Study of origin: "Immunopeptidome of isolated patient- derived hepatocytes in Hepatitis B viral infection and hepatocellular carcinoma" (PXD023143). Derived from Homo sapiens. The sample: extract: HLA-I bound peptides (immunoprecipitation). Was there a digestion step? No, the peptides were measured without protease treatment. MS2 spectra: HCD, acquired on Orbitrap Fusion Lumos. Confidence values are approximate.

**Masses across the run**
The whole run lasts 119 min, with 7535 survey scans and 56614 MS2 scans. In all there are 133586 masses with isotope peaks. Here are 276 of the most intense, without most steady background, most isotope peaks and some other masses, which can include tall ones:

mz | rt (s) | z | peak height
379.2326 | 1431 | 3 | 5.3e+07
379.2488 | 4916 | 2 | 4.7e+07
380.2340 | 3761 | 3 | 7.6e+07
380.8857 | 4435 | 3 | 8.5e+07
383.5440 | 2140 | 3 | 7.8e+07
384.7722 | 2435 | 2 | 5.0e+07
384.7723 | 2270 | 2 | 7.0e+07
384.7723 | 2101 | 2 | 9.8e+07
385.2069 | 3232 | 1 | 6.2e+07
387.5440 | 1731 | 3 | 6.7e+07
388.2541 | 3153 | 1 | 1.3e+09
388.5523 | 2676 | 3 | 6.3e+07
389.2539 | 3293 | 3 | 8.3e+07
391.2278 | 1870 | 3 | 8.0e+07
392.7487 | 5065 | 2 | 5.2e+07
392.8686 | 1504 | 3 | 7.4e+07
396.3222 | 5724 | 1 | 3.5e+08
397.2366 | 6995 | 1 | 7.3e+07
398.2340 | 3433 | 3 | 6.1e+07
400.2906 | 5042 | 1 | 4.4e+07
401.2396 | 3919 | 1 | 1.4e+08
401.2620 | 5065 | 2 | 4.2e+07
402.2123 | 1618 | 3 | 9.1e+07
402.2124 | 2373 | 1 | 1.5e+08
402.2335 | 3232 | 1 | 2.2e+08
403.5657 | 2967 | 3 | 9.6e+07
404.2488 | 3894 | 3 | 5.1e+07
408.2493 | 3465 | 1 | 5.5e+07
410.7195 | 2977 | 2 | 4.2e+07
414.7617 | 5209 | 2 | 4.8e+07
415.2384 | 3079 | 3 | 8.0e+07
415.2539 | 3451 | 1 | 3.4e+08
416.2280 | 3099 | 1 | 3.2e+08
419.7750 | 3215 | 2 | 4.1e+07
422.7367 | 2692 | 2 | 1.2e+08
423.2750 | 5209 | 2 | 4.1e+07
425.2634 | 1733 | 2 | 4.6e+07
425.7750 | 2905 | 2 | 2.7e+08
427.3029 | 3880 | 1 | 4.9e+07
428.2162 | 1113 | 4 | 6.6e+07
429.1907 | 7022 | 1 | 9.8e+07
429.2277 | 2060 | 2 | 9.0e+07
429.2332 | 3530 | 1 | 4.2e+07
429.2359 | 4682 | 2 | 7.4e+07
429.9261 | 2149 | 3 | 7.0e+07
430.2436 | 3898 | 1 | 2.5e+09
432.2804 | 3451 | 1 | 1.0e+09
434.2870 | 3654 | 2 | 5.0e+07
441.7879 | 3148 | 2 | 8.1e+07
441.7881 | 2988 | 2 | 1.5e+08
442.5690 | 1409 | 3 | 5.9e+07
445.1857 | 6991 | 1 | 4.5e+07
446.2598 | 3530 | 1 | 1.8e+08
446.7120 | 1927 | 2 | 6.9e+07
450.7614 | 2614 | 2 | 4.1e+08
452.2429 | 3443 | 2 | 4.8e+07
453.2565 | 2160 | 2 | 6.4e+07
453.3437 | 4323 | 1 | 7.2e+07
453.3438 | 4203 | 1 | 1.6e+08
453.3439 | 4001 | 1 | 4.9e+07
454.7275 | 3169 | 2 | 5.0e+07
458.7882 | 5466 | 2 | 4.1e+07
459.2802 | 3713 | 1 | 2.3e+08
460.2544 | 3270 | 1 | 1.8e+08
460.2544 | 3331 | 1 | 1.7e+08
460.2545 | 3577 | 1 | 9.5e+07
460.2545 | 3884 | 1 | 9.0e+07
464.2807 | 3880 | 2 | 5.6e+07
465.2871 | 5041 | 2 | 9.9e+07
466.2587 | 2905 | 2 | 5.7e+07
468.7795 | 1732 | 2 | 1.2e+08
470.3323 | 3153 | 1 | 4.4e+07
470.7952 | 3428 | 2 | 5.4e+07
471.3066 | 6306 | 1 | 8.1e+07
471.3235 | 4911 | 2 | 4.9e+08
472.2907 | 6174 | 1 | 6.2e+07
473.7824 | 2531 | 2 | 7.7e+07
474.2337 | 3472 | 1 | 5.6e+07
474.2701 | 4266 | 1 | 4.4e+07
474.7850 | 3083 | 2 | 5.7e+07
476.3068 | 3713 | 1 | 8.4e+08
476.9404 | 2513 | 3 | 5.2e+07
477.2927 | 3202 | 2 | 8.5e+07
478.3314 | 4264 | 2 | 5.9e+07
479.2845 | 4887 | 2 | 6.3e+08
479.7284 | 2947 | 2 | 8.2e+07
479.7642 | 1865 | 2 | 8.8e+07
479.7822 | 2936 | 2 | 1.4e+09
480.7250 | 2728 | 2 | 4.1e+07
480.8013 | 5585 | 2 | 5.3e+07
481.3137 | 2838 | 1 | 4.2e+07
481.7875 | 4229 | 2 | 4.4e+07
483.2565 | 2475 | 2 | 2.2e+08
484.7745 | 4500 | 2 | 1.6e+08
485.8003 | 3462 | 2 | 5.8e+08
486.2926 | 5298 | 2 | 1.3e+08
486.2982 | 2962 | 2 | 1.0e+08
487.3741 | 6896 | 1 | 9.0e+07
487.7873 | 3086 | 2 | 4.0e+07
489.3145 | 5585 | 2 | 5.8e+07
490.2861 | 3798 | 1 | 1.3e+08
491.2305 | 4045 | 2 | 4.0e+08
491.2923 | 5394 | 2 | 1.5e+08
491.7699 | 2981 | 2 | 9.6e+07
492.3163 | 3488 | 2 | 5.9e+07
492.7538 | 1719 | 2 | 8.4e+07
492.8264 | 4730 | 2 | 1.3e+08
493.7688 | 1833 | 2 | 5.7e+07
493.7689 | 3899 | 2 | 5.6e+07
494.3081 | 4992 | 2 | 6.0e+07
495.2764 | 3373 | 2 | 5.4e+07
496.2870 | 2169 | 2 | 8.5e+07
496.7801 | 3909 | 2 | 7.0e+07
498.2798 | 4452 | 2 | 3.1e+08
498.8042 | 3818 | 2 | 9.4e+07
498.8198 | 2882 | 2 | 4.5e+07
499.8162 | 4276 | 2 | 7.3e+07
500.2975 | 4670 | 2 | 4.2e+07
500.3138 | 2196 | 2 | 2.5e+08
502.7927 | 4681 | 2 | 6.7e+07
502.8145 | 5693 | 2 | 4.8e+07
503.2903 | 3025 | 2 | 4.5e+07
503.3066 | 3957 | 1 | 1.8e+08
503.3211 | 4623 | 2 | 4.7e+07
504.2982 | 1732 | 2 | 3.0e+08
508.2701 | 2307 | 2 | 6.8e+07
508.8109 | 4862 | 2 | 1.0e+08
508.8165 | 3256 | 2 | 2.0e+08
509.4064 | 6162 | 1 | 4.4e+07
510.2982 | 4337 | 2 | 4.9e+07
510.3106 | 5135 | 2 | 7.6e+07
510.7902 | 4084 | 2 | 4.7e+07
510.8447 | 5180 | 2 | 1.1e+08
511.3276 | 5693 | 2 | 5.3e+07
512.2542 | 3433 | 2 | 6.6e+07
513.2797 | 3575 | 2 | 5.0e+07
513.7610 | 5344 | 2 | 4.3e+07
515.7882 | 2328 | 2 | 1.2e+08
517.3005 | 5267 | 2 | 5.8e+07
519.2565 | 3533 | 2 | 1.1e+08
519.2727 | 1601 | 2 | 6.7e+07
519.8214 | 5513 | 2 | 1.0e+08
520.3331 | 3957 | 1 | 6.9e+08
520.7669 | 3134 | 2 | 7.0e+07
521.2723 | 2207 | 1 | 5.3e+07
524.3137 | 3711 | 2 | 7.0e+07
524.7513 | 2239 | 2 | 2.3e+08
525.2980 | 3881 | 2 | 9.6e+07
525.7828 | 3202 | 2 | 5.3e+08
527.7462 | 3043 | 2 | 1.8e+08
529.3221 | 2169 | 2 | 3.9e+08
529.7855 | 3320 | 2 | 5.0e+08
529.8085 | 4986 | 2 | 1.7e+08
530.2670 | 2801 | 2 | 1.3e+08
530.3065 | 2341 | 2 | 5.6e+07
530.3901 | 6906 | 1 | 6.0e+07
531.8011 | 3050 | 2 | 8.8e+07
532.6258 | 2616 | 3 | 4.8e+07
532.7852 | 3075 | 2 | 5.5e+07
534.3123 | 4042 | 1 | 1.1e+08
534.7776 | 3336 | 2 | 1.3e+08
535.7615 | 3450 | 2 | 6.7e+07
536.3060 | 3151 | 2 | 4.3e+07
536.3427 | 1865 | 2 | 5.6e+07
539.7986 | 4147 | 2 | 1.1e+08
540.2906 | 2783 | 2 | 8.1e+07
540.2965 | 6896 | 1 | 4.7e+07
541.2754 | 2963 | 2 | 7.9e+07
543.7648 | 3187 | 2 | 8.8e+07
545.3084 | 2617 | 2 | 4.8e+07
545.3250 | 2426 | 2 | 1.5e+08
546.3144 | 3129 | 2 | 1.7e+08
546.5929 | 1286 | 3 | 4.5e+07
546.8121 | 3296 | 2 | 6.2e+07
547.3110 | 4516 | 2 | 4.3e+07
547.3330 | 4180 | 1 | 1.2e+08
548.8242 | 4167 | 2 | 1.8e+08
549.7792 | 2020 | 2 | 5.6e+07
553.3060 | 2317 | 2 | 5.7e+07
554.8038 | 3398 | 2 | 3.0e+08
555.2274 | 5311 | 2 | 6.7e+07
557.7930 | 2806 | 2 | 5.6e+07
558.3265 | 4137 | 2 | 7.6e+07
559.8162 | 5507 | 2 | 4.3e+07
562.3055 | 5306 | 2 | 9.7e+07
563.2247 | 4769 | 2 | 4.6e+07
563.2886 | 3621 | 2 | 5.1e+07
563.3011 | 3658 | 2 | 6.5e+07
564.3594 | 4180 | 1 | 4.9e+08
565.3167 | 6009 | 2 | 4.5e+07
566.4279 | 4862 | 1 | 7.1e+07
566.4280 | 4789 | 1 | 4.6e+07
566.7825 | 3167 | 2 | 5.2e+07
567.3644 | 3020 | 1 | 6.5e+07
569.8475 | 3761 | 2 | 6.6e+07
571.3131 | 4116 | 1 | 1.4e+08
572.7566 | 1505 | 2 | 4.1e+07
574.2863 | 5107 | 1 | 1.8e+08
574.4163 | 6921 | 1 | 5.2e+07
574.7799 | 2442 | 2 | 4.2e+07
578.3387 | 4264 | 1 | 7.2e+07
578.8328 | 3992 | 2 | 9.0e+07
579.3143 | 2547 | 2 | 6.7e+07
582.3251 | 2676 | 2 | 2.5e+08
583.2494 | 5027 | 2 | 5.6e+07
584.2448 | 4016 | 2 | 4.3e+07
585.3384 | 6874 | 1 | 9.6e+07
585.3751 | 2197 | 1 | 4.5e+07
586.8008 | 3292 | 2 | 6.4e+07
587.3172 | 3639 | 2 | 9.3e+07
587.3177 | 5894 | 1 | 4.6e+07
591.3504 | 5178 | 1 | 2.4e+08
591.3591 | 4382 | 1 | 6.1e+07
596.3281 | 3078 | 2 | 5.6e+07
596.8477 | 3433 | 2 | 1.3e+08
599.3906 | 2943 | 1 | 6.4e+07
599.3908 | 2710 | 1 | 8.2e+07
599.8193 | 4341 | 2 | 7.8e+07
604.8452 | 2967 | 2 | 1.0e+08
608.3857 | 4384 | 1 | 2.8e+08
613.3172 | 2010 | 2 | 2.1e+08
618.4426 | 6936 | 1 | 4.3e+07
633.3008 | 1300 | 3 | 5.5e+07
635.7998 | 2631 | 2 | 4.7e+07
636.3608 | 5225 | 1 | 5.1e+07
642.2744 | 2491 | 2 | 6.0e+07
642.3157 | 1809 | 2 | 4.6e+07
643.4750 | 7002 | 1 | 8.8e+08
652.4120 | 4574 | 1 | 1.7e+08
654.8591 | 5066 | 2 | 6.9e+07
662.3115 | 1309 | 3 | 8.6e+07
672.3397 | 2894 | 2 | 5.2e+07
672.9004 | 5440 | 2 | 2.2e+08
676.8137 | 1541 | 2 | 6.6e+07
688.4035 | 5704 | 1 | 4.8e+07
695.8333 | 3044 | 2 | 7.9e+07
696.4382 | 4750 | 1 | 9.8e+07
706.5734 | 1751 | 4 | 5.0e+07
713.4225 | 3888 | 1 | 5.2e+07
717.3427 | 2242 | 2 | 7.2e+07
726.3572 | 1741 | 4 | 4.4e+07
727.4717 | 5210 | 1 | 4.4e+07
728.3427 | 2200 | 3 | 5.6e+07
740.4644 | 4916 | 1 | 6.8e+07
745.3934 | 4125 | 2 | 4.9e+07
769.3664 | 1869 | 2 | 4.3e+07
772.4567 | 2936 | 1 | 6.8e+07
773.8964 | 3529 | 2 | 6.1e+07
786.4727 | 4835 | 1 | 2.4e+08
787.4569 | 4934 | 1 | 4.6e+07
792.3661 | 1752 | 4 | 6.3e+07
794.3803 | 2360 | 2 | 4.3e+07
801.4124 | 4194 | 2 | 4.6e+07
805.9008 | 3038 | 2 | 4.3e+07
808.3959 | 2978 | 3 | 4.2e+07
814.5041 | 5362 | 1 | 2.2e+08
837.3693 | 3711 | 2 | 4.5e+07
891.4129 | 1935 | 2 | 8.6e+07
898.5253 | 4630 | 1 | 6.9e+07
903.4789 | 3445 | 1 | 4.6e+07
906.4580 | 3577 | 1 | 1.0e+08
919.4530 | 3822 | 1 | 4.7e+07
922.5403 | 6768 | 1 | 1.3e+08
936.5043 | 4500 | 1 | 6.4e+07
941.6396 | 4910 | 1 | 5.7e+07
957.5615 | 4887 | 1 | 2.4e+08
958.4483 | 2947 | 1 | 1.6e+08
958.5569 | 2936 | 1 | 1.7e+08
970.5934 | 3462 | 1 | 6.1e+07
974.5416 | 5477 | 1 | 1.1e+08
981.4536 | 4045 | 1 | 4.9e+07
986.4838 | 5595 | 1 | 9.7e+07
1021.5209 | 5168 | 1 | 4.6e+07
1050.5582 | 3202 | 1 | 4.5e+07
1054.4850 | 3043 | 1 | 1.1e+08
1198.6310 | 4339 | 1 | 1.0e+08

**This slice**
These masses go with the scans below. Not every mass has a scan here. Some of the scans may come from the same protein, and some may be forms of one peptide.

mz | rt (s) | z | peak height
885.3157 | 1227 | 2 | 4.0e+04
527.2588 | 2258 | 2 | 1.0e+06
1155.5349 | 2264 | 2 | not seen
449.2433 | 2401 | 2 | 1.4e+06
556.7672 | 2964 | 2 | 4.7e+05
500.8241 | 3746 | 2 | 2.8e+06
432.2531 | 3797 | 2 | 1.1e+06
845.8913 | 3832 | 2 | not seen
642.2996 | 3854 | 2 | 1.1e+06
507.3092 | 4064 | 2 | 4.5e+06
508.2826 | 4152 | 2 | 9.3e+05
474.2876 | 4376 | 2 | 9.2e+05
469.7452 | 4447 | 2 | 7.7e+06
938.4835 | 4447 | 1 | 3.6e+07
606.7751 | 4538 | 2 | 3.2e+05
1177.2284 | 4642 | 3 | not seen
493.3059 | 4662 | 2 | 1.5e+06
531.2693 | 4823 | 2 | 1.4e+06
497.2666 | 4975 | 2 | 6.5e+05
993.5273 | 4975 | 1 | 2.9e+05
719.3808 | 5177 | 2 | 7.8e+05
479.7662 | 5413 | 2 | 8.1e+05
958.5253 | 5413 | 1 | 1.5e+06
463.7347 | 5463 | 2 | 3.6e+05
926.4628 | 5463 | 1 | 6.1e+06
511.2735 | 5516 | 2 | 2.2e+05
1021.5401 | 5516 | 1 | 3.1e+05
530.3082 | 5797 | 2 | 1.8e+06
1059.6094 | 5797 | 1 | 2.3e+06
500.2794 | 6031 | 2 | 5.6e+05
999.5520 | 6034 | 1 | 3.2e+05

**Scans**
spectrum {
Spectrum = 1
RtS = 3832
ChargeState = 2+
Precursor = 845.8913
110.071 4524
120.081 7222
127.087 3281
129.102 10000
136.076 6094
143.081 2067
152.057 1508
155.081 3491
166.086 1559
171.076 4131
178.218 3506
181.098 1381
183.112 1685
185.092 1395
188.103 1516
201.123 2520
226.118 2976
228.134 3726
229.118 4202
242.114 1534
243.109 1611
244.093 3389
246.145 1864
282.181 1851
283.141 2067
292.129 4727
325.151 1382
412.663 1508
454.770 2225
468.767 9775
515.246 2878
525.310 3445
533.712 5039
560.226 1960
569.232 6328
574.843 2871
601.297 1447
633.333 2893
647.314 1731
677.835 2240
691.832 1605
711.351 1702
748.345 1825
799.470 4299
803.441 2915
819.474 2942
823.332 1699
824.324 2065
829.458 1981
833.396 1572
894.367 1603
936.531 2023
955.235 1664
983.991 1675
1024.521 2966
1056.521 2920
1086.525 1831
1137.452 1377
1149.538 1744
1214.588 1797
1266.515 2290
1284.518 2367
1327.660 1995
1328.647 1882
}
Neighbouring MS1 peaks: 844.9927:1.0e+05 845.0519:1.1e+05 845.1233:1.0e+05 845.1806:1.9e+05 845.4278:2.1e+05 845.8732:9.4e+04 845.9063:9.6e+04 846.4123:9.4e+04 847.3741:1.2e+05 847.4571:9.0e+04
Peptide call: no peptide assigned

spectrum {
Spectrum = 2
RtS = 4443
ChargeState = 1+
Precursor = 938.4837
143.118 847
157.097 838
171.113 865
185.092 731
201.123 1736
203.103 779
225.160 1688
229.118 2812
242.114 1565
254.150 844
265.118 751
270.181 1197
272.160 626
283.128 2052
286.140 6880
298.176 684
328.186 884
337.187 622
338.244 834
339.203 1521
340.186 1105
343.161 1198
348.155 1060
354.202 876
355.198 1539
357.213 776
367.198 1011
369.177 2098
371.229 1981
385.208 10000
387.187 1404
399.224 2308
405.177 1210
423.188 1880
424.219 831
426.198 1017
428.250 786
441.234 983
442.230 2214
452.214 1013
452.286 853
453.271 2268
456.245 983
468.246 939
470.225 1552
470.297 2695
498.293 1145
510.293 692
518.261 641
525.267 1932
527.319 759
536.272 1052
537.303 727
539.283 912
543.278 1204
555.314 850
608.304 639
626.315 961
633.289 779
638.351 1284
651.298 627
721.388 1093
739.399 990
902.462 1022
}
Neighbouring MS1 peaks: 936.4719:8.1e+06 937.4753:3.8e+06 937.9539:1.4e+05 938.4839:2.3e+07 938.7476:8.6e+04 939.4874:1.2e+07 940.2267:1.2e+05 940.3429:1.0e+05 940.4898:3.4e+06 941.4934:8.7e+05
Peptide call: VGIDLGTTY [0.99]
From: Heat shock cognate 71 kDa protein (HSPA8, P11142) (or a close relative)
Annotated peaks: 385.21 [b4]; 286.14 [internal GID]; 470.30 [a5]; 399.22 [internal GIDL]; 283.13 [y2]; 423.19 [y4-H2O]; 387.19 [internal DLGT]; 638.35 [b7-H2O]; 270.18 [b3]; 498.29 [b5]; 536.27 [y5-H2O]; 367.20 [b4-H2O]; 739.40 [b8-H2O]; 555.31 [b6]; 254.15 [internal LGT-H2O]; 157.10 [b2]; 357.21 [a4]; 527.32 [a6]; 265.12 [y2-H2O]; 537.30 [b6-H2O]; 651.30 [y6-H2O]; 272.16 [internal LGT]

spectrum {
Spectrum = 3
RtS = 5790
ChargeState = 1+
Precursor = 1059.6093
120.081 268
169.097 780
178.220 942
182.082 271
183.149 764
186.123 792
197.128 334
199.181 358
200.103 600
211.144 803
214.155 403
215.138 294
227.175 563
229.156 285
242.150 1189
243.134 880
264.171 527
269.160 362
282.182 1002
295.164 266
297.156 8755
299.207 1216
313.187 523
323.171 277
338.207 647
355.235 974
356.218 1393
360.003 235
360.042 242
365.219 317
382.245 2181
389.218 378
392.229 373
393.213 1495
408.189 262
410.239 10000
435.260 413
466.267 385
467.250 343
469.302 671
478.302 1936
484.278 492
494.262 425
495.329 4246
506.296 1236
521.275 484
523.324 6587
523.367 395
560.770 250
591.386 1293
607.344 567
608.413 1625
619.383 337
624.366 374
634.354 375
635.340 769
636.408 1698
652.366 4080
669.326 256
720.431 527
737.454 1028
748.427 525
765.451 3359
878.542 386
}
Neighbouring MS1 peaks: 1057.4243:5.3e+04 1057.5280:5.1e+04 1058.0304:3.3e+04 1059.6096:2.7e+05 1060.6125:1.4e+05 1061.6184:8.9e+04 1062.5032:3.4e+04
Peptide call: LPAQLLELY [0.99]
From: Raftlin (RFTN1, Q14699)
Annotated peaks: 410.24 [b4]; 297.16 [internal PAQ]; 523.32 [b5]; 495.33 [a5]; 652.37 [internal PAQLLE]; 765.45 [b7]; 382.25 [a4]; 636.41 [b6]; 608.41 [a6]; 393.21 [b4-NH3]; 356.22 [internal LLE]; 506.30 [b5-NH3]; 737.45 [a7]; 282.18 [b3]; 355.24 [internal QLL]; 211.14 [b2]; 183.15 [a2]; 469.30 [internal LLEL]; 338.21 [internal LLE-H2O]; 748.43 [b7-NH3]; 313.19 [internal AQL]; 484.28 [internal QLLE]; 878.54 [b8]; 392.23 [b4-H2O]; 619.38 [b6-NH3]; 182.08 [y1]; 295.16 [y2]

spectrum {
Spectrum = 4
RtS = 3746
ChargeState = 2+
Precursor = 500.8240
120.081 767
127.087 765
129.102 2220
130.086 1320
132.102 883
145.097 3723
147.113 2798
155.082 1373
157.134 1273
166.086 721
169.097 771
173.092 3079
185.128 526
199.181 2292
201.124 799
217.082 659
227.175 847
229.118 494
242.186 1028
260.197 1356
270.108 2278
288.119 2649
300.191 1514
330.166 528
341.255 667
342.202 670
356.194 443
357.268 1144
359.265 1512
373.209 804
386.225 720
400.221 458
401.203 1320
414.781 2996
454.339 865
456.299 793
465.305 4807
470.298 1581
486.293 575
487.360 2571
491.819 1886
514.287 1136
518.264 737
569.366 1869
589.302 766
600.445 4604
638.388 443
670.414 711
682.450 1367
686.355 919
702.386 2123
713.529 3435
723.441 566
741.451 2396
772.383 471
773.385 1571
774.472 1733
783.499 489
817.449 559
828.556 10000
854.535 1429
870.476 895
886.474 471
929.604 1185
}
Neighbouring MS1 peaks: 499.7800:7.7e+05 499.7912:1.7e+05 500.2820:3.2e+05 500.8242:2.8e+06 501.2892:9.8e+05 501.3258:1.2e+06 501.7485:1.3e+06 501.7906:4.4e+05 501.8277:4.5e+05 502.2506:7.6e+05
Peptide call: ATDLLKVLK [0.99]
From: SH3 and multiple ankyrin repeat domains protein 3 (SHANK3, Q9BYB0)
Annotated peaks: 828.56 [y7]; 465.31 [y8^2]; 600.45 [y5]; 145.10 [a2]; 713.53 [y6]; 173.09 [b2]; 414.78 [y7^2]; 147.11 [y1]; 288.12 [b3]; 487.36 [y4]; 741.45 [b7]; 199.18 [internal LL-CO]; 270.11 [b3-H2O]; 129.10 [y1-H2O]; 491.82 [p-H2O^2]; 470.30 [internal DLLK]; 359.27 [y3]; 854.54 [b8]; 155.08 [b2-H2O]; 260.20 [y2]; 130.09 [y1-NH3]; 401.20 [b4]; 929.60 [y8]; 357.27 [y6^2]; 514.29 [b5]; 242.19 [y2-H2O]; 454.34 [internal LLKV]; 227.18 [internal LL]; 373.21 [a4]; 201.12 [internal DL-CO]; 456.30 [y8-H2O^2]; 342.20 [internal DLL]; 341.26 [y3-H2O]; 217.08 [internal TD]; 486.29 [a5]; 723.44 [b7-H2O]; 330.17 [internal TDL]; 229.12 [internal DL]

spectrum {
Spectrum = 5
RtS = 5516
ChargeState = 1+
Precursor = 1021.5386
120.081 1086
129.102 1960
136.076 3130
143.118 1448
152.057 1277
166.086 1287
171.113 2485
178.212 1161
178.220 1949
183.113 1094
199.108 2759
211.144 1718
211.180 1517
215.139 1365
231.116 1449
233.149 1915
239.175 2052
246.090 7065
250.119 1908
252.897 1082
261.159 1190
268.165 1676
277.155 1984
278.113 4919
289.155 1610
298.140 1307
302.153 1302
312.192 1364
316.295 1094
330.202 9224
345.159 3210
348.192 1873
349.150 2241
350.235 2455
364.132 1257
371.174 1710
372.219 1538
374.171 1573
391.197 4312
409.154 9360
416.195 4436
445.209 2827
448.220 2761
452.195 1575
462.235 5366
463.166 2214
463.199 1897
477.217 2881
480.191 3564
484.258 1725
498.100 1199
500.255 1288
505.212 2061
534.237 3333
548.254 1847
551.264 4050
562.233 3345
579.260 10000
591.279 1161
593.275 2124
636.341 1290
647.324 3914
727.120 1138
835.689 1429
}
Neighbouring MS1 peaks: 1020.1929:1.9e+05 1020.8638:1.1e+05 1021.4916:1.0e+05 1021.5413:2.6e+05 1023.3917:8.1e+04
Peptide call: AVMNYLPTL [0.99]
From: 5'-3' exonuclease PLD3 (PLD3, Q8IV08)
Annotated peaks: 579.26 [b5]; 409.15 [internal MNY]; 330.20 [y3]; 416.20 [b4]; 391.20 [internal NYL]; 551.26 [a5]; 562.23 [b5-NH3]; 345.16 [internal VMN]; 136.08 [imm. Y]; 171.11 [b2]; 233.15 [y2]; 143.12 [a2]; 215.14 [y2-H2O]; 312.19 [y3-H2O]; 302.15 [b3]

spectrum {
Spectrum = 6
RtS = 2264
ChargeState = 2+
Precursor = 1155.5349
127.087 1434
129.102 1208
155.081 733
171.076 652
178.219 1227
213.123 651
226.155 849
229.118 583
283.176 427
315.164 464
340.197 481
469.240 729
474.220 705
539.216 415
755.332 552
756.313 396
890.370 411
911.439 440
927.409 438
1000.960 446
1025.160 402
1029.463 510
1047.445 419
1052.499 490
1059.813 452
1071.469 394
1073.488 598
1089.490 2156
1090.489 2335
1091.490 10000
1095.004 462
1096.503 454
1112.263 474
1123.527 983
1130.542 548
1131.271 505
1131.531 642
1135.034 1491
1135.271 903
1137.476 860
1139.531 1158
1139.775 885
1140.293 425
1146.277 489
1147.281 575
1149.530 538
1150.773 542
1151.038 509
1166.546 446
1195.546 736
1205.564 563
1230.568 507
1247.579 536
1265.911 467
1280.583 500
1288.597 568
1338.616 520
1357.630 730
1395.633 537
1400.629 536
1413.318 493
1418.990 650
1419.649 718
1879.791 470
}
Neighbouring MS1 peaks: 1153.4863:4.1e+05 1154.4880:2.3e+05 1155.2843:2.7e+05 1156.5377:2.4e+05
Peptide call: no reliable match

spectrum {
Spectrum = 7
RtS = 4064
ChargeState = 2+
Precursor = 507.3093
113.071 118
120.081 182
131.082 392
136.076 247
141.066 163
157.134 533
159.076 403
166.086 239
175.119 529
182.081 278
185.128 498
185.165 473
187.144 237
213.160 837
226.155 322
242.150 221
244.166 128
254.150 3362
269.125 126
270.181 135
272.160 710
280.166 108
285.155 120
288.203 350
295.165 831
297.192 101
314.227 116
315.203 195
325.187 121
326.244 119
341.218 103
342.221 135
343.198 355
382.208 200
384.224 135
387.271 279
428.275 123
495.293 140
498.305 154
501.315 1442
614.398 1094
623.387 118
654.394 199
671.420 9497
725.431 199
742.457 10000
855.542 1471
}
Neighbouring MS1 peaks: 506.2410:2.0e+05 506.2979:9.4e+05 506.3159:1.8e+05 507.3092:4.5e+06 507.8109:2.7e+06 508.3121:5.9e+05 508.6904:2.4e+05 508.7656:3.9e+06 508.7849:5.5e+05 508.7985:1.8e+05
Peptide call: GTIAGLNVLR [0.99]
From: Heat shock cognate 71 kDa protein (HSPA8, P11142)
Annotated peaks: 742.46 [y7]; 671.42 [y6]; 254.15 [b3-H2O]; 855.54 [y8]; 501.32 [y4]; 614.40 [y5]; 213.16 [internal VL]; 272.16 [b3]; 157.13 [internal IA-CO]; 175.12 [y1]; 185.13 [internal IA]; 185.17 [internal VL-CO]; 159.08 [b2]; 131.08 [a2]; 343.20 [b4]; 288.20 [y2]; 387.27 [y3]; 242.15 [internal IAG]; 382.21 [b5-H2O]; 725.43 [y7-NH3]; 654.39 [y6-NH3]; 315.20 [a4]; 141.07 [b2-H2O]; 498.31 [p-H2O^2]; 495.29 [b6-H2O]; 384.22 [internal GLNV]; 244.17 [a3]; 428.28 [y8^2]; 325.19 [b4-H2O]; 285.16 [internal GLN]

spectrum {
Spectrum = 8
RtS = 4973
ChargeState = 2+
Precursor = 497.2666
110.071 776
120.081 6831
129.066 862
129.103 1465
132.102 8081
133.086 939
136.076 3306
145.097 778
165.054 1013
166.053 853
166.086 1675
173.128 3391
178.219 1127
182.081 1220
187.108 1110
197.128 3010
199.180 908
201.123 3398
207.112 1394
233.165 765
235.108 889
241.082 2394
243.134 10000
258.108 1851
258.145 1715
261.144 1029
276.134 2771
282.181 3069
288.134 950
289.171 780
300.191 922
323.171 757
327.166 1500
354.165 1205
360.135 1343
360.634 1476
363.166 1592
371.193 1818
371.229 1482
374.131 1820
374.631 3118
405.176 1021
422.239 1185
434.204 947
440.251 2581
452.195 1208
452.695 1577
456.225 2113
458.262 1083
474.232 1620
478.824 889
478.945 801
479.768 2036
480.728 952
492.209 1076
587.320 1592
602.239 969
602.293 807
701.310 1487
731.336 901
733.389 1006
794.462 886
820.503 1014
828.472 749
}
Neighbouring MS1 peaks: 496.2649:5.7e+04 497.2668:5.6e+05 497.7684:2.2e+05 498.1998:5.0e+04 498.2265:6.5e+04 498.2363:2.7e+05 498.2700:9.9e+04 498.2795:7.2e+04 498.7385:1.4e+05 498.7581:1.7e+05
Peptide call: ISVASFQEL [0.99]
From: Max-like protein X (MLX, Q9UH92)
Annotated peaks: 243.13 [y2-H2O]; 132.10 [y1]; 120.08 [imm. F]; 201.12 [b2]; 173.13 [a2]; 282.18 [b3-H2O]; 276.13 [internal FQ]; 440.25 [b5-H2O]; 258.11 [internal QE]; 371.19 [y3-H2O]; 258.15 [internal SVA]; 363.17 [internal SFQ]; 587.32 [b6-H2O]; 371.23 [b4]; 207.11 [internal SF-CO]; 187.11 [internal SV]; 458.26 [b5]; 492.21 [internal SFQE]; 261.14 [y2]; 405.18 [internal FQE]; 733.39 [b7]; 434.20 [internal ASFQ]; 300.19 [b3]; 235.11 [internal SF]

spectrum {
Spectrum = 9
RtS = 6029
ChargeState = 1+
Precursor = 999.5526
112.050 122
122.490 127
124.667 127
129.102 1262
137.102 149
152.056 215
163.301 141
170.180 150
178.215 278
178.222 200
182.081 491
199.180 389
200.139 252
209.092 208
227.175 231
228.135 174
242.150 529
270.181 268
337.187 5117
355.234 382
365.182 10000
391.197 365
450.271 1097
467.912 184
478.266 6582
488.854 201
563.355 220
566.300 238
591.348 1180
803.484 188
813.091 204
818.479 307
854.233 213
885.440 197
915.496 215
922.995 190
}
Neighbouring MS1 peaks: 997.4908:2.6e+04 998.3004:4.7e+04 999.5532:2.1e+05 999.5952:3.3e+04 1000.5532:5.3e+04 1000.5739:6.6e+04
Peptide call: (pyro)-QPGVLIQVY [0.99]
From: Heat shock cognate 71 kDa protein (HSPA8, P11142) (or a close relative)
Annotated peaks: 365.18 [b4]; 478.27 [b5]; 337.19 [a4]; 591.35 [b6]; 450.27 [a5]; 242.15 [internal IQ]; 182.08 [y1]; 199.18 [internal LI-CO]; 355.23 [internal LIQ]; 391.20 [y3-H2O]; 818.48 [b8]; 270.18 [internal GVL]; 200.14 [internal QV-CO]; 227.18 [internal LI]; 563.36 [a6]; 209.09 [b2]; 228.14 [internal QV]

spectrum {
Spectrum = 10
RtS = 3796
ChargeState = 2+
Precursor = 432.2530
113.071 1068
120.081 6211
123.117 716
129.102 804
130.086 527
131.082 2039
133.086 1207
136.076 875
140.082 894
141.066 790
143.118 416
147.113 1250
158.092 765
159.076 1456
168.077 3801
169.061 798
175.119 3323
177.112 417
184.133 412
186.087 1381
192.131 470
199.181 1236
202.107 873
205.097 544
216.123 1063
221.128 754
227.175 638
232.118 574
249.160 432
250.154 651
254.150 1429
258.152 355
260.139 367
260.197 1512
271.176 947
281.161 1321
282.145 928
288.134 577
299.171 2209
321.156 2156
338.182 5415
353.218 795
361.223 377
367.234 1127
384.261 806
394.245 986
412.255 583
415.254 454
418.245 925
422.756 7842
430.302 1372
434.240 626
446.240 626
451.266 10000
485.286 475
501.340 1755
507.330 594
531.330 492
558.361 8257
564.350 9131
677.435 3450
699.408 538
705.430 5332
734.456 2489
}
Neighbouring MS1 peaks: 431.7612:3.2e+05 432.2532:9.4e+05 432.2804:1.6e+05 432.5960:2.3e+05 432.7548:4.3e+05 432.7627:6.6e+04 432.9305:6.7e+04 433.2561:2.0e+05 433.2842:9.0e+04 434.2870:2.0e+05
Peptide call: GTFGAGLLK [0.99]
From: Plasminogen (PLG, P00747)
Annotated peaks: 558.36 [y6]; 120.08 [imm. F]; 705.43 [y7]; 299.17 [internal GAGL]; 131.08 [a2]; 501.34 [y5]; 260.20 [y2]; 159.08 [b2]; 186.09 [internal GAG]; 430.30 [y4]; 147.11 [y1]; 129.10 [y1-H2O]; 353.22 [y7^2]; 141.07 [b2-H2O]; 288.13 [b3-H2O]; 130.09 [y1-NH3]

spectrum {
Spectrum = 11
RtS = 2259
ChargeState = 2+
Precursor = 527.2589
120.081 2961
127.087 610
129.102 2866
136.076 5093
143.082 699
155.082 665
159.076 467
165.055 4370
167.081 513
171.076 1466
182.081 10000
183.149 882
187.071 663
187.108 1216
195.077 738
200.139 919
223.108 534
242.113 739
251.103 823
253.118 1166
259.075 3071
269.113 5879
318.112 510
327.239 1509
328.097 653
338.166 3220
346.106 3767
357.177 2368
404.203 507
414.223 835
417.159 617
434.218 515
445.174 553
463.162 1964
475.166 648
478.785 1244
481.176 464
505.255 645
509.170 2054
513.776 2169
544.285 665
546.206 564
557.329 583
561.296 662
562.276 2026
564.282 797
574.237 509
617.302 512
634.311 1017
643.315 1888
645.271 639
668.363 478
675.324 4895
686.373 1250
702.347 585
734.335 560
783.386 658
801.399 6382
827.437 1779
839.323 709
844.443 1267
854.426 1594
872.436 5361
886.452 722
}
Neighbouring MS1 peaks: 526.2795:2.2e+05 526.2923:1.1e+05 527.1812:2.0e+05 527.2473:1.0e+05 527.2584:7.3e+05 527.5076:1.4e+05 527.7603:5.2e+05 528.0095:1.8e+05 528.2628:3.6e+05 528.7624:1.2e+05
Peptide call: KVVETEDAY [0.99]
From: Ras-related protein Rab-35 (RAB35, Q15286)
Annotated peaks: 182.08 [y1]; 801.40 [b7]; 872.44 [b8]; 136.08 [imm. Y]; 854.43 [b8-H2O]; 327.24 [b3]; 844.44 [a8]; 686.37 [b6]; 253.12 [y2]; 783.39 [b7-H2O]; 475.17 [internal ETED]; 417.16 [internal TEDA]; 557.33 [b5]; 668.36 [b6-H2O]

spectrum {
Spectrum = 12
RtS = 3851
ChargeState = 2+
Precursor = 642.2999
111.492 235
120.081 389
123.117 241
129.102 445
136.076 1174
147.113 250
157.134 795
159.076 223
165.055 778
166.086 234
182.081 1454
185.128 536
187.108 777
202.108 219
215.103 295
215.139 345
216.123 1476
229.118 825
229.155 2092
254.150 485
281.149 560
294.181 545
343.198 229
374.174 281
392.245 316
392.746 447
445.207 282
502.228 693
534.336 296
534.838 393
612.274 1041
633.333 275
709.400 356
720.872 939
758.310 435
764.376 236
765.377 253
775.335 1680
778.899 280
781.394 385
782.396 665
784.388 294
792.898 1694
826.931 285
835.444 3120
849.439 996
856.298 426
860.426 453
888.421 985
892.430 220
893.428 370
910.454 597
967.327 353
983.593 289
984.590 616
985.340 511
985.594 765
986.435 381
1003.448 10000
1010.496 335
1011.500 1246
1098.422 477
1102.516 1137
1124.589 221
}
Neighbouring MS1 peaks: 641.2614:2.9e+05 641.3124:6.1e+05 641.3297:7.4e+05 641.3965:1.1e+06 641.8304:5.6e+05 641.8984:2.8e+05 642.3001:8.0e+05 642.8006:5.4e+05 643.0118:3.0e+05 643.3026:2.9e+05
Peptide call: NPREDYLDVY [0.99]
From: Complement factor B (CFB, P00751)
Annotated peaks: 1003.45 [b8]; 775.34 [b6]; 182.08 [y1]; 136.08 [imm. Y]; 1102.52 [b9]; 612.27 [b5]; 888.42 [b7]; 502.23 [b8^2]; 281.15 [y2]; 860.43 [a7]; 758.31 [b6-NH3]

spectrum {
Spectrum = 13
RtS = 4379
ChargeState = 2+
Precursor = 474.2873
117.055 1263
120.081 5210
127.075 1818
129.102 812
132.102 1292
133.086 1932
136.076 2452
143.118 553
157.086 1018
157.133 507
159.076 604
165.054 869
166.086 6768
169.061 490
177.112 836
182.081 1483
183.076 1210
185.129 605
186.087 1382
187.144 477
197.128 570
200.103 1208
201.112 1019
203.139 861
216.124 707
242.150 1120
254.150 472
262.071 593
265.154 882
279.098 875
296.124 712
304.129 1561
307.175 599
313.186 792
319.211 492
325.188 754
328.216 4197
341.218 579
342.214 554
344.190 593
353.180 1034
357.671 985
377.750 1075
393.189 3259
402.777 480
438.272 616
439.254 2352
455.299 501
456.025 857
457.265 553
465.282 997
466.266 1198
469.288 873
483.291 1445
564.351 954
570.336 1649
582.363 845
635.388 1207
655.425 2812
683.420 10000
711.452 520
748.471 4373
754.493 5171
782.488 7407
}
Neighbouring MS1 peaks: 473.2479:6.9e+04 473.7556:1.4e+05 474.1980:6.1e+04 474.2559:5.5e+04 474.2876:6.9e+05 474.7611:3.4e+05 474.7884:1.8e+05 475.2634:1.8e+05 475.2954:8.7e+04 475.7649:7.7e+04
Peptide call: AQLRTLVF [0.99]
From: Rho GTPase-activating protein 29 (ARHGAP29, Q52LW3)
Annotated peaks: 683.42 [b6]; 782.49 [b7]; 166.09 [y1]; 120.08 [imm. F]; 754.49 [a7]; 748.47 [y6]; 655.43 [a6]; 570.34 [b5]; 183.08 [b2-NH3]; 200.10 [b2]; 635.39 [y5]; 242.15 [internal QL]; 465.28 [p-H2O^2]; 265.15 [y2]; 469.29 [b4]; 313.19 [b3]; 342.21 [b6^2]

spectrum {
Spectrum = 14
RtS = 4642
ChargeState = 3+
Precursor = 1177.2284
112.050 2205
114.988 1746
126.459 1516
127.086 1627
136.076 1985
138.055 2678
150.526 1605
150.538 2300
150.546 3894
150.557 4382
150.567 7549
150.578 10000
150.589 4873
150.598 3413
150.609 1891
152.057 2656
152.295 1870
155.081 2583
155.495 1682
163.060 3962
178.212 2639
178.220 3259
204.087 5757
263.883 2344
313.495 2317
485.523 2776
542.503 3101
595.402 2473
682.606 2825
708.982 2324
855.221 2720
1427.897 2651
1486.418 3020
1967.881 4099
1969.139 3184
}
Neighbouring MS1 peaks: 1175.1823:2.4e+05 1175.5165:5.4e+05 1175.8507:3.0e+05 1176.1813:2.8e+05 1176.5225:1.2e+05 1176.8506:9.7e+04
Peptide call: no confident match

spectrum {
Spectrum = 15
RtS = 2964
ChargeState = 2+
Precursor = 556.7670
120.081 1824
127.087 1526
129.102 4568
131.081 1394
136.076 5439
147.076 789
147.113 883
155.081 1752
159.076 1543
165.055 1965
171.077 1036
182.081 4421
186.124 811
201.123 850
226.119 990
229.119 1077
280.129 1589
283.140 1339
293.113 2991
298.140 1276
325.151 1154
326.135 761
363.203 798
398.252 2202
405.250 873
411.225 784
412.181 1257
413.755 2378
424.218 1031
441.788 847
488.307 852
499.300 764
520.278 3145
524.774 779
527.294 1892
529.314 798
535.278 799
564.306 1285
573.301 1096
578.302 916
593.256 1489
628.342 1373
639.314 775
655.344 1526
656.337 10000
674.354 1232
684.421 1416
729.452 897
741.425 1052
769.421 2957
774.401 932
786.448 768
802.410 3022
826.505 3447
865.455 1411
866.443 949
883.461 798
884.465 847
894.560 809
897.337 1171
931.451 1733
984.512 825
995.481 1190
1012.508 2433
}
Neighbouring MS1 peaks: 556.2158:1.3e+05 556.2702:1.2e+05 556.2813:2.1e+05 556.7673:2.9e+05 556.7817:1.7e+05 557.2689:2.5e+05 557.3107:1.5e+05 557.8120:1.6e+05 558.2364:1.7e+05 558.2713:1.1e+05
Peptide call: KLYDPGQEY [0.99]
From: Rho GTPase-activating protein 29 (ARHGAP29, Q52LW3)
Annotated peaks: 656.34 [b6-H2O]; 136.08 [imm. Y]; 182.08 [y1]; 520.28 [b4]; 802.41 [b7]; 293.11 [y2-H2O]; 931.45 [b8]; 593.26 [y5]; 283.14 [internal PGQ]; 412.18 [internal PGQE]; 674.35 [b6]; 405.25 [b3]

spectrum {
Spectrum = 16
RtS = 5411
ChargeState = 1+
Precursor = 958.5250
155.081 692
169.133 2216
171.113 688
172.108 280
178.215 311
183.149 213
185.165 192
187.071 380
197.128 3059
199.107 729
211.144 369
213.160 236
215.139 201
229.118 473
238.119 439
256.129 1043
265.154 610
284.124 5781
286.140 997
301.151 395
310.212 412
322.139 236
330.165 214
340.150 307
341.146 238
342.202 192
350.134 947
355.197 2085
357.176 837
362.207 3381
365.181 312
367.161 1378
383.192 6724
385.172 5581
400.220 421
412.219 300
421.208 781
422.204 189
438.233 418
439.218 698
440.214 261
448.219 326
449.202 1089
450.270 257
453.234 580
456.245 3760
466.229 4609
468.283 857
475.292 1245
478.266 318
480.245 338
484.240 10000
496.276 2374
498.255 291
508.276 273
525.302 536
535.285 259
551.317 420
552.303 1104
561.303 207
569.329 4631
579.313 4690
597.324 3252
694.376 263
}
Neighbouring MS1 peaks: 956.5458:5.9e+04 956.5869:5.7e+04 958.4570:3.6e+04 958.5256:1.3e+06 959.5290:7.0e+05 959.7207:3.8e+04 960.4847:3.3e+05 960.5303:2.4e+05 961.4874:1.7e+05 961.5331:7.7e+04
Peptide call: TPGEVIPVF [0.99]
From: Arrestin domain-containing protein 2 (ARRDC2, Q8TBH0)
Annotated peaks: 484.24 [b5]; 383.19 [internal PGEV]; 284.12 [internal PGE]; 385.17 [b4]; 579.31 [b6-H2O]; 569.33 [a6]; 466.23 [b5-H2O]; 456.25 [a5]; 362.21 [y3]; 597.32 [b6]; 197.13 [internal PV]; 496.28 [internal PGEVI]; 169.13 [internal PV-CO]; 367.16 [b4-H2O]; 475.29 [y4]; 256.13 [b3]; 286.14 [internal GEV]; 357.18 [a4]; 199.11 [b2]; 155.08 [internal PG]; 171.11 [a2]; 265.15 [y2]; 229.12 [internal EV]; 310.21 [internal VIP]; 187.07 [internal GE]; 211.14 [internal IP]; 694.38 [b7]; 213.16 [internal VI]; 183.15 [internal IP-CO]; 342.20 [internal EVI]; 185.17 [internal VI-CO]

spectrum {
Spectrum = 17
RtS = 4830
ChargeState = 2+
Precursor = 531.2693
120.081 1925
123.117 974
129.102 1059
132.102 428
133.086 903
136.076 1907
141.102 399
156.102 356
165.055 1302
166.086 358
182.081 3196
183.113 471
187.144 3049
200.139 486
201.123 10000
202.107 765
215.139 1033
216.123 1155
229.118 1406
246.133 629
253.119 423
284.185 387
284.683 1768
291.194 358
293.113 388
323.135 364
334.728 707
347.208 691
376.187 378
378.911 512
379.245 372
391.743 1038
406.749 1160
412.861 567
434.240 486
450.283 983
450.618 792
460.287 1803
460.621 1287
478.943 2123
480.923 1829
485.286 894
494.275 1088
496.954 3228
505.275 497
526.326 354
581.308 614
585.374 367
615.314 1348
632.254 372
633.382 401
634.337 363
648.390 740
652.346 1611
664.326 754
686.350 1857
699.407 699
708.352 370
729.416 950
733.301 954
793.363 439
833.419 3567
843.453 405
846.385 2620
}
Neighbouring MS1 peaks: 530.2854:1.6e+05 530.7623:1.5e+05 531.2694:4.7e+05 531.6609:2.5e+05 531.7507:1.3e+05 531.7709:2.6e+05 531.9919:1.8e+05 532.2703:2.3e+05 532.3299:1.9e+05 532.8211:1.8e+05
Peptide call: DIFAKFSAY [0.99]
From: Chloride intracellular channel protein 1 (CLIC1, O00299) (or a close relative)
Annotated peaks: 201.12 [a2]; 833.42 [y7]; 182.08 [y1]; 120.08 [imm. F]; 136.08 [imm. Y]; 686.35 [y6]; 229.12 [b2]; 615.31 [y5]; 494.28 [internal FAKF]; 347.21 [internal FAK]; 434.24 [internal AKFS]; 253.12 [y2]; 376.19 [b3]

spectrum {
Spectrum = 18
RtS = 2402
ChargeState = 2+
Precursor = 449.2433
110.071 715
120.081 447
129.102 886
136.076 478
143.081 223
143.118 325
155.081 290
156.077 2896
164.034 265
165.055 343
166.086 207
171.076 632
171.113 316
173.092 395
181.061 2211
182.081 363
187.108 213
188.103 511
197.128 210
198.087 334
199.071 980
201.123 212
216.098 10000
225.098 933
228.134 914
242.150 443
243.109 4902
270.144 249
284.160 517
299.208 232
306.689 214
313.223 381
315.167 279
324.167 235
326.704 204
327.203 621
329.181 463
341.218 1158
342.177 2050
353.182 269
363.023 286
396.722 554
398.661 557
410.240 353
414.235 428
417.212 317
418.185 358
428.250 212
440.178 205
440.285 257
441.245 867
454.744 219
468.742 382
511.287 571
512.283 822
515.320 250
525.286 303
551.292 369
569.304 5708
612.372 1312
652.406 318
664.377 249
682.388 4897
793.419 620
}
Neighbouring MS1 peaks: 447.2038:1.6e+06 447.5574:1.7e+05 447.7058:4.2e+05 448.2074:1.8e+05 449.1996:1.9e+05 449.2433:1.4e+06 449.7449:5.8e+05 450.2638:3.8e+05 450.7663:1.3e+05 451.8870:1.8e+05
Peptide call: SQIGAVVSH [0.99]
From: Pyridoxine-5'-phosphate oxidase (PNPO, Q9NVS9)
Annotated peaks: 216.10 [b2]; 569.30 [y6]; 243.11 [y2]; 682.39 [y7]; 156.08 [y1]; 342.18 [y3]; 341.22 [internal IGAV]; 199.07 [b2-NH3]; 225.10 [y2-H2O]; 228.13 [internal GAV]; 441.25 [y4]; 512.28 [y5]; 110.07 [imm. H]; 327.20 [internal GAVV]; 793.42 [y8-NH3]; 396.72 [y8-H2O^2]; 188.10 [a2]; 329.18 [b3]; 242.15 [internal QI]; 551.29 [y6-H2O]; 198.09 [b2-H2O]; 143.12 [internal IG-CO]; 171.11 [internal IG]; 664.38 [y7-H2O]; 324.17 [y3-H2O]; 187.11 [internal VS]

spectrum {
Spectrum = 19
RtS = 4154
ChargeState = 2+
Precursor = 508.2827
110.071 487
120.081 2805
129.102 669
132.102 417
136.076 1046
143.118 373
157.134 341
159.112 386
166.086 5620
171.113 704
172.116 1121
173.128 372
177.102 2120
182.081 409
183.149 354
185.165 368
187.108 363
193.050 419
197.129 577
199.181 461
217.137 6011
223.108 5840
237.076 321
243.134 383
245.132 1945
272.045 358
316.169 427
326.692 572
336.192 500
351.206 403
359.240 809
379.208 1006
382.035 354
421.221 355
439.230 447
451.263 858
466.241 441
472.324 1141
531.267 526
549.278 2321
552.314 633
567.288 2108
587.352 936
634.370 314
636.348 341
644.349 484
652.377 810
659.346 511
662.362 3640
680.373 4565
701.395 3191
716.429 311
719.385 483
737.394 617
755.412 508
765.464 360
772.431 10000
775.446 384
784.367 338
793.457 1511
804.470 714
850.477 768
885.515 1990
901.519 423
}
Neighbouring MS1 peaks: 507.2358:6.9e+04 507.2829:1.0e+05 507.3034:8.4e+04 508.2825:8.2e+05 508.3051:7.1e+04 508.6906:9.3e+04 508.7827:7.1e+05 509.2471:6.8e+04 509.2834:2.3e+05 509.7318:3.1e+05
Peptide call: IQHSTIIGF [0.99]
From: Interleukin-17 receptor B (IL17RB, Q9NRM6)
Annotated peaks: 223.11 [y2]; 166.09 [y1]; 680.37 [b6]; 662.36 [b6-H2O]; 120.08 [imm. F]; 549.28 [b5-H2O]; 567.29 [b5]; 793.46 [b7]; 379.21 [b3]; 652.38 [a6]; 850.48 [b8]; 336.19 [y3]; 110.07 [imm. H]; 439.23 [internal HSTI]; 466.24 [b4]; 775.45 [b7-H2O]; 765.46 [a7]

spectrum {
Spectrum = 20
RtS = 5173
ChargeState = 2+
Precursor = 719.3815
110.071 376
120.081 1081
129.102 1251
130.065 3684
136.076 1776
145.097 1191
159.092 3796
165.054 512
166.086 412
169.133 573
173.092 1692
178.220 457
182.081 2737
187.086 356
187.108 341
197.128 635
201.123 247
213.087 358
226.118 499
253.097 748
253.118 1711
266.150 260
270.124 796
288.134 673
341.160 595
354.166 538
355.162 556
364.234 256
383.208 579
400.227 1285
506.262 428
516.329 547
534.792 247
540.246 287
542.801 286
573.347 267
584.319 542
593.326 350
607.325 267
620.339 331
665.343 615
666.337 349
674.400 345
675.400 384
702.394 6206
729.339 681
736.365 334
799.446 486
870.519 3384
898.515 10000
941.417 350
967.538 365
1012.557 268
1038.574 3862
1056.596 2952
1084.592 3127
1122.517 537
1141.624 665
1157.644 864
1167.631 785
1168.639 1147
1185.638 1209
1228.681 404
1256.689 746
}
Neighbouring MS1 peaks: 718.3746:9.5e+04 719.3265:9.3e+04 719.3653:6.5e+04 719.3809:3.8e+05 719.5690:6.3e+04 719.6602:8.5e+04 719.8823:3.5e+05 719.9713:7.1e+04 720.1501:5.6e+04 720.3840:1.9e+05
Peptide call: RLFVGEPVWTAY [0.99]
From: Acireductone dioxygenase (ADI1, Q9BV57)
Annotated peaks: 898.52 [b8]; 702.39 [b6]; 159.09 [imm. W]; 870.52 [a8]; 1084.59 [b9]; 1056.60 [a9]; 182.08 [y1]; 136.08 [imm. Y]; 253.12 [y2]; 173.09 [internal TA]; 400.23 [b7^2]; 1185.64 [b10]; 145.10 [internal TA-CO]; 120.08 [imm. F]; 1157.64 [a10]; 270.12 [internal WT-H2O]; 1167.63 [b10-H2O]; 1256.69 [b11]; 288.13 [internal WT]; 197.13 [internal PV]; 383.21 [internal PVW]; 169.13 [internal PV-CO]; 516.33 [b4]; 584.32 [b10-H2O^2]; 354.17 [y3]; 799.45 [b7]; 1228.68 [a11]; 593.33 [b10^2]; 674.40 [a6]; 736.37 [y6]; 540.25 [y4]; 542.80 [b9^2]; 573.35 [b5]

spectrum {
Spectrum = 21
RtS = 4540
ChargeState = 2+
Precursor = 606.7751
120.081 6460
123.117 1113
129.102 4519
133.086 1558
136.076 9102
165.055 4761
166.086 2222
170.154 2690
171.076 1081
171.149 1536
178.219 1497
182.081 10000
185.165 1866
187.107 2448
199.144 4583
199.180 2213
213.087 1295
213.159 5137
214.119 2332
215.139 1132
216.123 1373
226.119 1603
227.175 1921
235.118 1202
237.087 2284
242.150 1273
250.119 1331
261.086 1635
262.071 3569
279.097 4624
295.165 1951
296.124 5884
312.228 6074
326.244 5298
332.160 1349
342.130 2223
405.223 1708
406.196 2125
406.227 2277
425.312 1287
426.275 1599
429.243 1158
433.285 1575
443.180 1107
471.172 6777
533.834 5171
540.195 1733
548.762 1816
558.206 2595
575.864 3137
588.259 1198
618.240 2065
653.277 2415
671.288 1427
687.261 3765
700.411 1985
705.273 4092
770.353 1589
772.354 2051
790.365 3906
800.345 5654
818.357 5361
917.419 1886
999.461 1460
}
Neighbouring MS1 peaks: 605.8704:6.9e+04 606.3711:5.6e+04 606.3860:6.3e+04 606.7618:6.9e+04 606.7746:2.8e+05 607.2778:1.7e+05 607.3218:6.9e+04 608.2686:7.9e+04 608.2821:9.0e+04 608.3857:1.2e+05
Peptide call: FPDEESIVNY [0.99]
From: ATP-binding cassette sub-family A member 2 (ABCA2, Q9BZC7)
Annotated peaks: 182.08 [y1]; 136.08 [imm. Y]; 471.17 [internal PDEE]; 120.08 [imm. F]; 296.12 [y2]; 800.35 [b7-H2O]; 818.36 [b7]; 279.10 [y2-NH3]; 705.27 [b6]; 790.37 [a7]; 687.26 [b6-H2O]; 558.21 [internal PDEES]; 342.13 [internal PDE]; 618.24 [b5]; 917.42 [b8]; 671.29 [internal PDEESI]; 332.16 [a3]

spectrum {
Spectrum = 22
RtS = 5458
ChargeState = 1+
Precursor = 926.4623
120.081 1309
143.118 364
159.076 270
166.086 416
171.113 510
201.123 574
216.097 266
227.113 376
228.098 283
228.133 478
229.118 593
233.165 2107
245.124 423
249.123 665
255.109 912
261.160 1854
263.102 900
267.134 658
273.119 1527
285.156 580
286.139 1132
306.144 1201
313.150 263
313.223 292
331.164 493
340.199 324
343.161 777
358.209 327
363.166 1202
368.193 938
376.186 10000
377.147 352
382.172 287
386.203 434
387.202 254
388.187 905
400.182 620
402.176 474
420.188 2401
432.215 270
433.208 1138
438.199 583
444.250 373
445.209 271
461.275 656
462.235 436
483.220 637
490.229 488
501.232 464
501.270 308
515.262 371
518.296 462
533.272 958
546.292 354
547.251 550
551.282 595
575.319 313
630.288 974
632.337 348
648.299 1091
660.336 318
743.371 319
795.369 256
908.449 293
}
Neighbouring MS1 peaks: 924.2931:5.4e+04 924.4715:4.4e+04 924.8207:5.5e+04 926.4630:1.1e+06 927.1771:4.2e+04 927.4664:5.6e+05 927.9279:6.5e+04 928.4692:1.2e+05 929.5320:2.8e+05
Peptide call: IFDLGGGTF [0.99]
From: Heat shock cognate 71 kDa protein (HSPA8, P11142) (or a close relative)
Annotated peaks: 376.19 [b3]; 420.19 [y5-H2O]; 233.17 [a2]; 261.16 [b2]; 273.12 [internal GGGT]; 120.08 [imm. F]; 363.17 [y4-H2O]; 306.14 [y3-H2O]; 433.21 [internal FDLG]; 286.14 [internal DLG]; 648.30 [y7-H2O]; 533.27 [y6-H2O]; 263.10 [internal FD]; 343.16 [internal DLGG]; 249.12 [y2-H2O]; 267.13 [y2]; 551.28 [y6]; 229.12 [internal DL]; 438.20 [y5]; 285.16 [internal LGGG]; 201.12 [internal DL-CO]; 171.11 [internal LG]; 228.13 [internal LGG]; 518.30 [a5]; 166.09 [y1]; 143.12 [internal LG-CO]; 546.29 [b5]; 632.34 [a7]; 743.37 [b8-H2O]; 660.34 [b7]; 908.45 [p-H2O]; 159.08 [internal GT]; 216.10 [internal GGT]; 795.37 [y8-H2O]

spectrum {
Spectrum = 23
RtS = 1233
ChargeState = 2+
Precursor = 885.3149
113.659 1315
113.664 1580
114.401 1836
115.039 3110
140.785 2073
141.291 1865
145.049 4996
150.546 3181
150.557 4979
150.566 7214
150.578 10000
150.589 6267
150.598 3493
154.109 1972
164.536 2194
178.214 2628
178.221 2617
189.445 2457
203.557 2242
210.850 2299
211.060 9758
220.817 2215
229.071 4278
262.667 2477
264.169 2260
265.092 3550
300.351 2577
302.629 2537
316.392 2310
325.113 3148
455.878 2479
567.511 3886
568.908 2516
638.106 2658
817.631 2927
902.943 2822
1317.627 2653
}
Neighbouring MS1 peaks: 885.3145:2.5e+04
Peptide call: no peptide assigned

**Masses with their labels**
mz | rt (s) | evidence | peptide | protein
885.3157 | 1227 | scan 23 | unknown | -
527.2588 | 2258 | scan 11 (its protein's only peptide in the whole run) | KVVETEDAY | RAB35 (rests on one peptide)
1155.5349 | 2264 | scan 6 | unknown | -
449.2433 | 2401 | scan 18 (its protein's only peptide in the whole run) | SQIGAVVSH | PNPO (rests on one peptide)
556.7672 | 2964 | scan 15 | KLYDPGQEY | ARHGAP29
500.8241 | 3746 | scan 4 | ATDLLKVLK | SHANK3
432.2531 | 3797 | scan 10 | GTFGAGLLK | PLG
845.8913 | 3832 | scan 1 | unknown | -
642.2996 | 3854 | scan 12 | NPREDYLDVY | CFB
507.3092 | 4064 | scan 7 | GTIAGLNVLR | HSPA8
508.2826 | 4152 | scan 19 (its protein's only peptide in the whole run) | IQHSTIIGF | IL17RB (rests on one peptide)
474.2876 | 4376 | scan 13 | AQLRTLVF | ARHGAP29
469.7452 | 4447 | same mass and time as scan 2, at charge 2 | VGIDLGTTY | HSPA8 (or a close relative)
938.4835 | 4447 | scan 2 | VGIDLGTTY | HSPA8 (or a close relative)
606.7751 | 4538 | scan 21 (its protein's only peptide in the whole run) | FPDEESIVNY | ABCA2 (rests on one peptide)
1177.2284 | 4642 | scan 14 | unknown | -
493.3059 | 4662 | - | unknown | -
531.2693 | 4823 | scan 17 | DIFAKFSAY | CLIC1 (or a close relative)
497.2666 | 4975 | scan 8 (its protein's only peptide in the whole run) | ISVASFQEL | MLX (rests on one peptide)
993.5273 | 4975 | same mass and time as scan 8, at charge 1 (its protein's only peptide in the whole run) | ISVASFQEL | MLX (rests on one peptide)
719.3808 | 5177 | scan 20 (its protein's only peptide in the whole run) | RLFVGEPVWTAY | ADI1 (rests on one peptide)
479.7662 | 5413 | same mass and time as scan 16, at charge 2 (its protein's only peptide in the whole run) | TPGEVIPVF | ARRDC2 (rests on one peptide)
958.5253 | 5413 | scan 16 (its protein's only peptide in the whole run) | TPGEVIPVF | ARRDC2 (rests on one peptide)
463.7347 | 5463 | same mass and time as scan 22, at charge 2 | IFDLGGGTF | HSPA8 (or a close relative)
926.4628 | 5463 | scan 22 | IFDLGGGTF | HSPA8 (or a close relative)
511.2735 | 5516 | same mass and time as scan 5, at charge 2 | AVMNYLPTL | PLD3
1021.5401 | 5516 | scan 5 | AVMNYLPTL | PLD3
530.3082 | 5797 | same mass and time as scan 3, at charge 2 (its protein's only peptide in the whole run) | LPAQLLELY | RFTN1 (rests on one peptide)
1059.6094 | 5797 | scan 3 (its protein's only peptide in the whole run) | LPAQLLELY | RFTN1 (rests on one peptide)
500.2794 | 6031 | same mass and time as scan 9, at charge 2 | (pyro)-QPGVLIQVY | HSPA8 (or a close relative)
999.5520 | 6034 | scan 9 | (pyro)-QPGVLIQVY | HSPA8 (or a close relative)

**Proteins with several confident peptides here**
- Scans 2, 7, 9 and 22: 4 peptides of Heat shock cognate 71 kDa protein (HSPA8, P11142). These scans cover residues 7-15, 162-171, 197-205 and 435-443 of its 646 residues. 3 of the peptides could also come from a close relative.
- Scans 13 and 15: 2 peptides of Rho GTPase-activating protein 29 (ARHGAP29, Q52LW3). These scans cover residues 412-419 and 455-463 of its 1261 residues.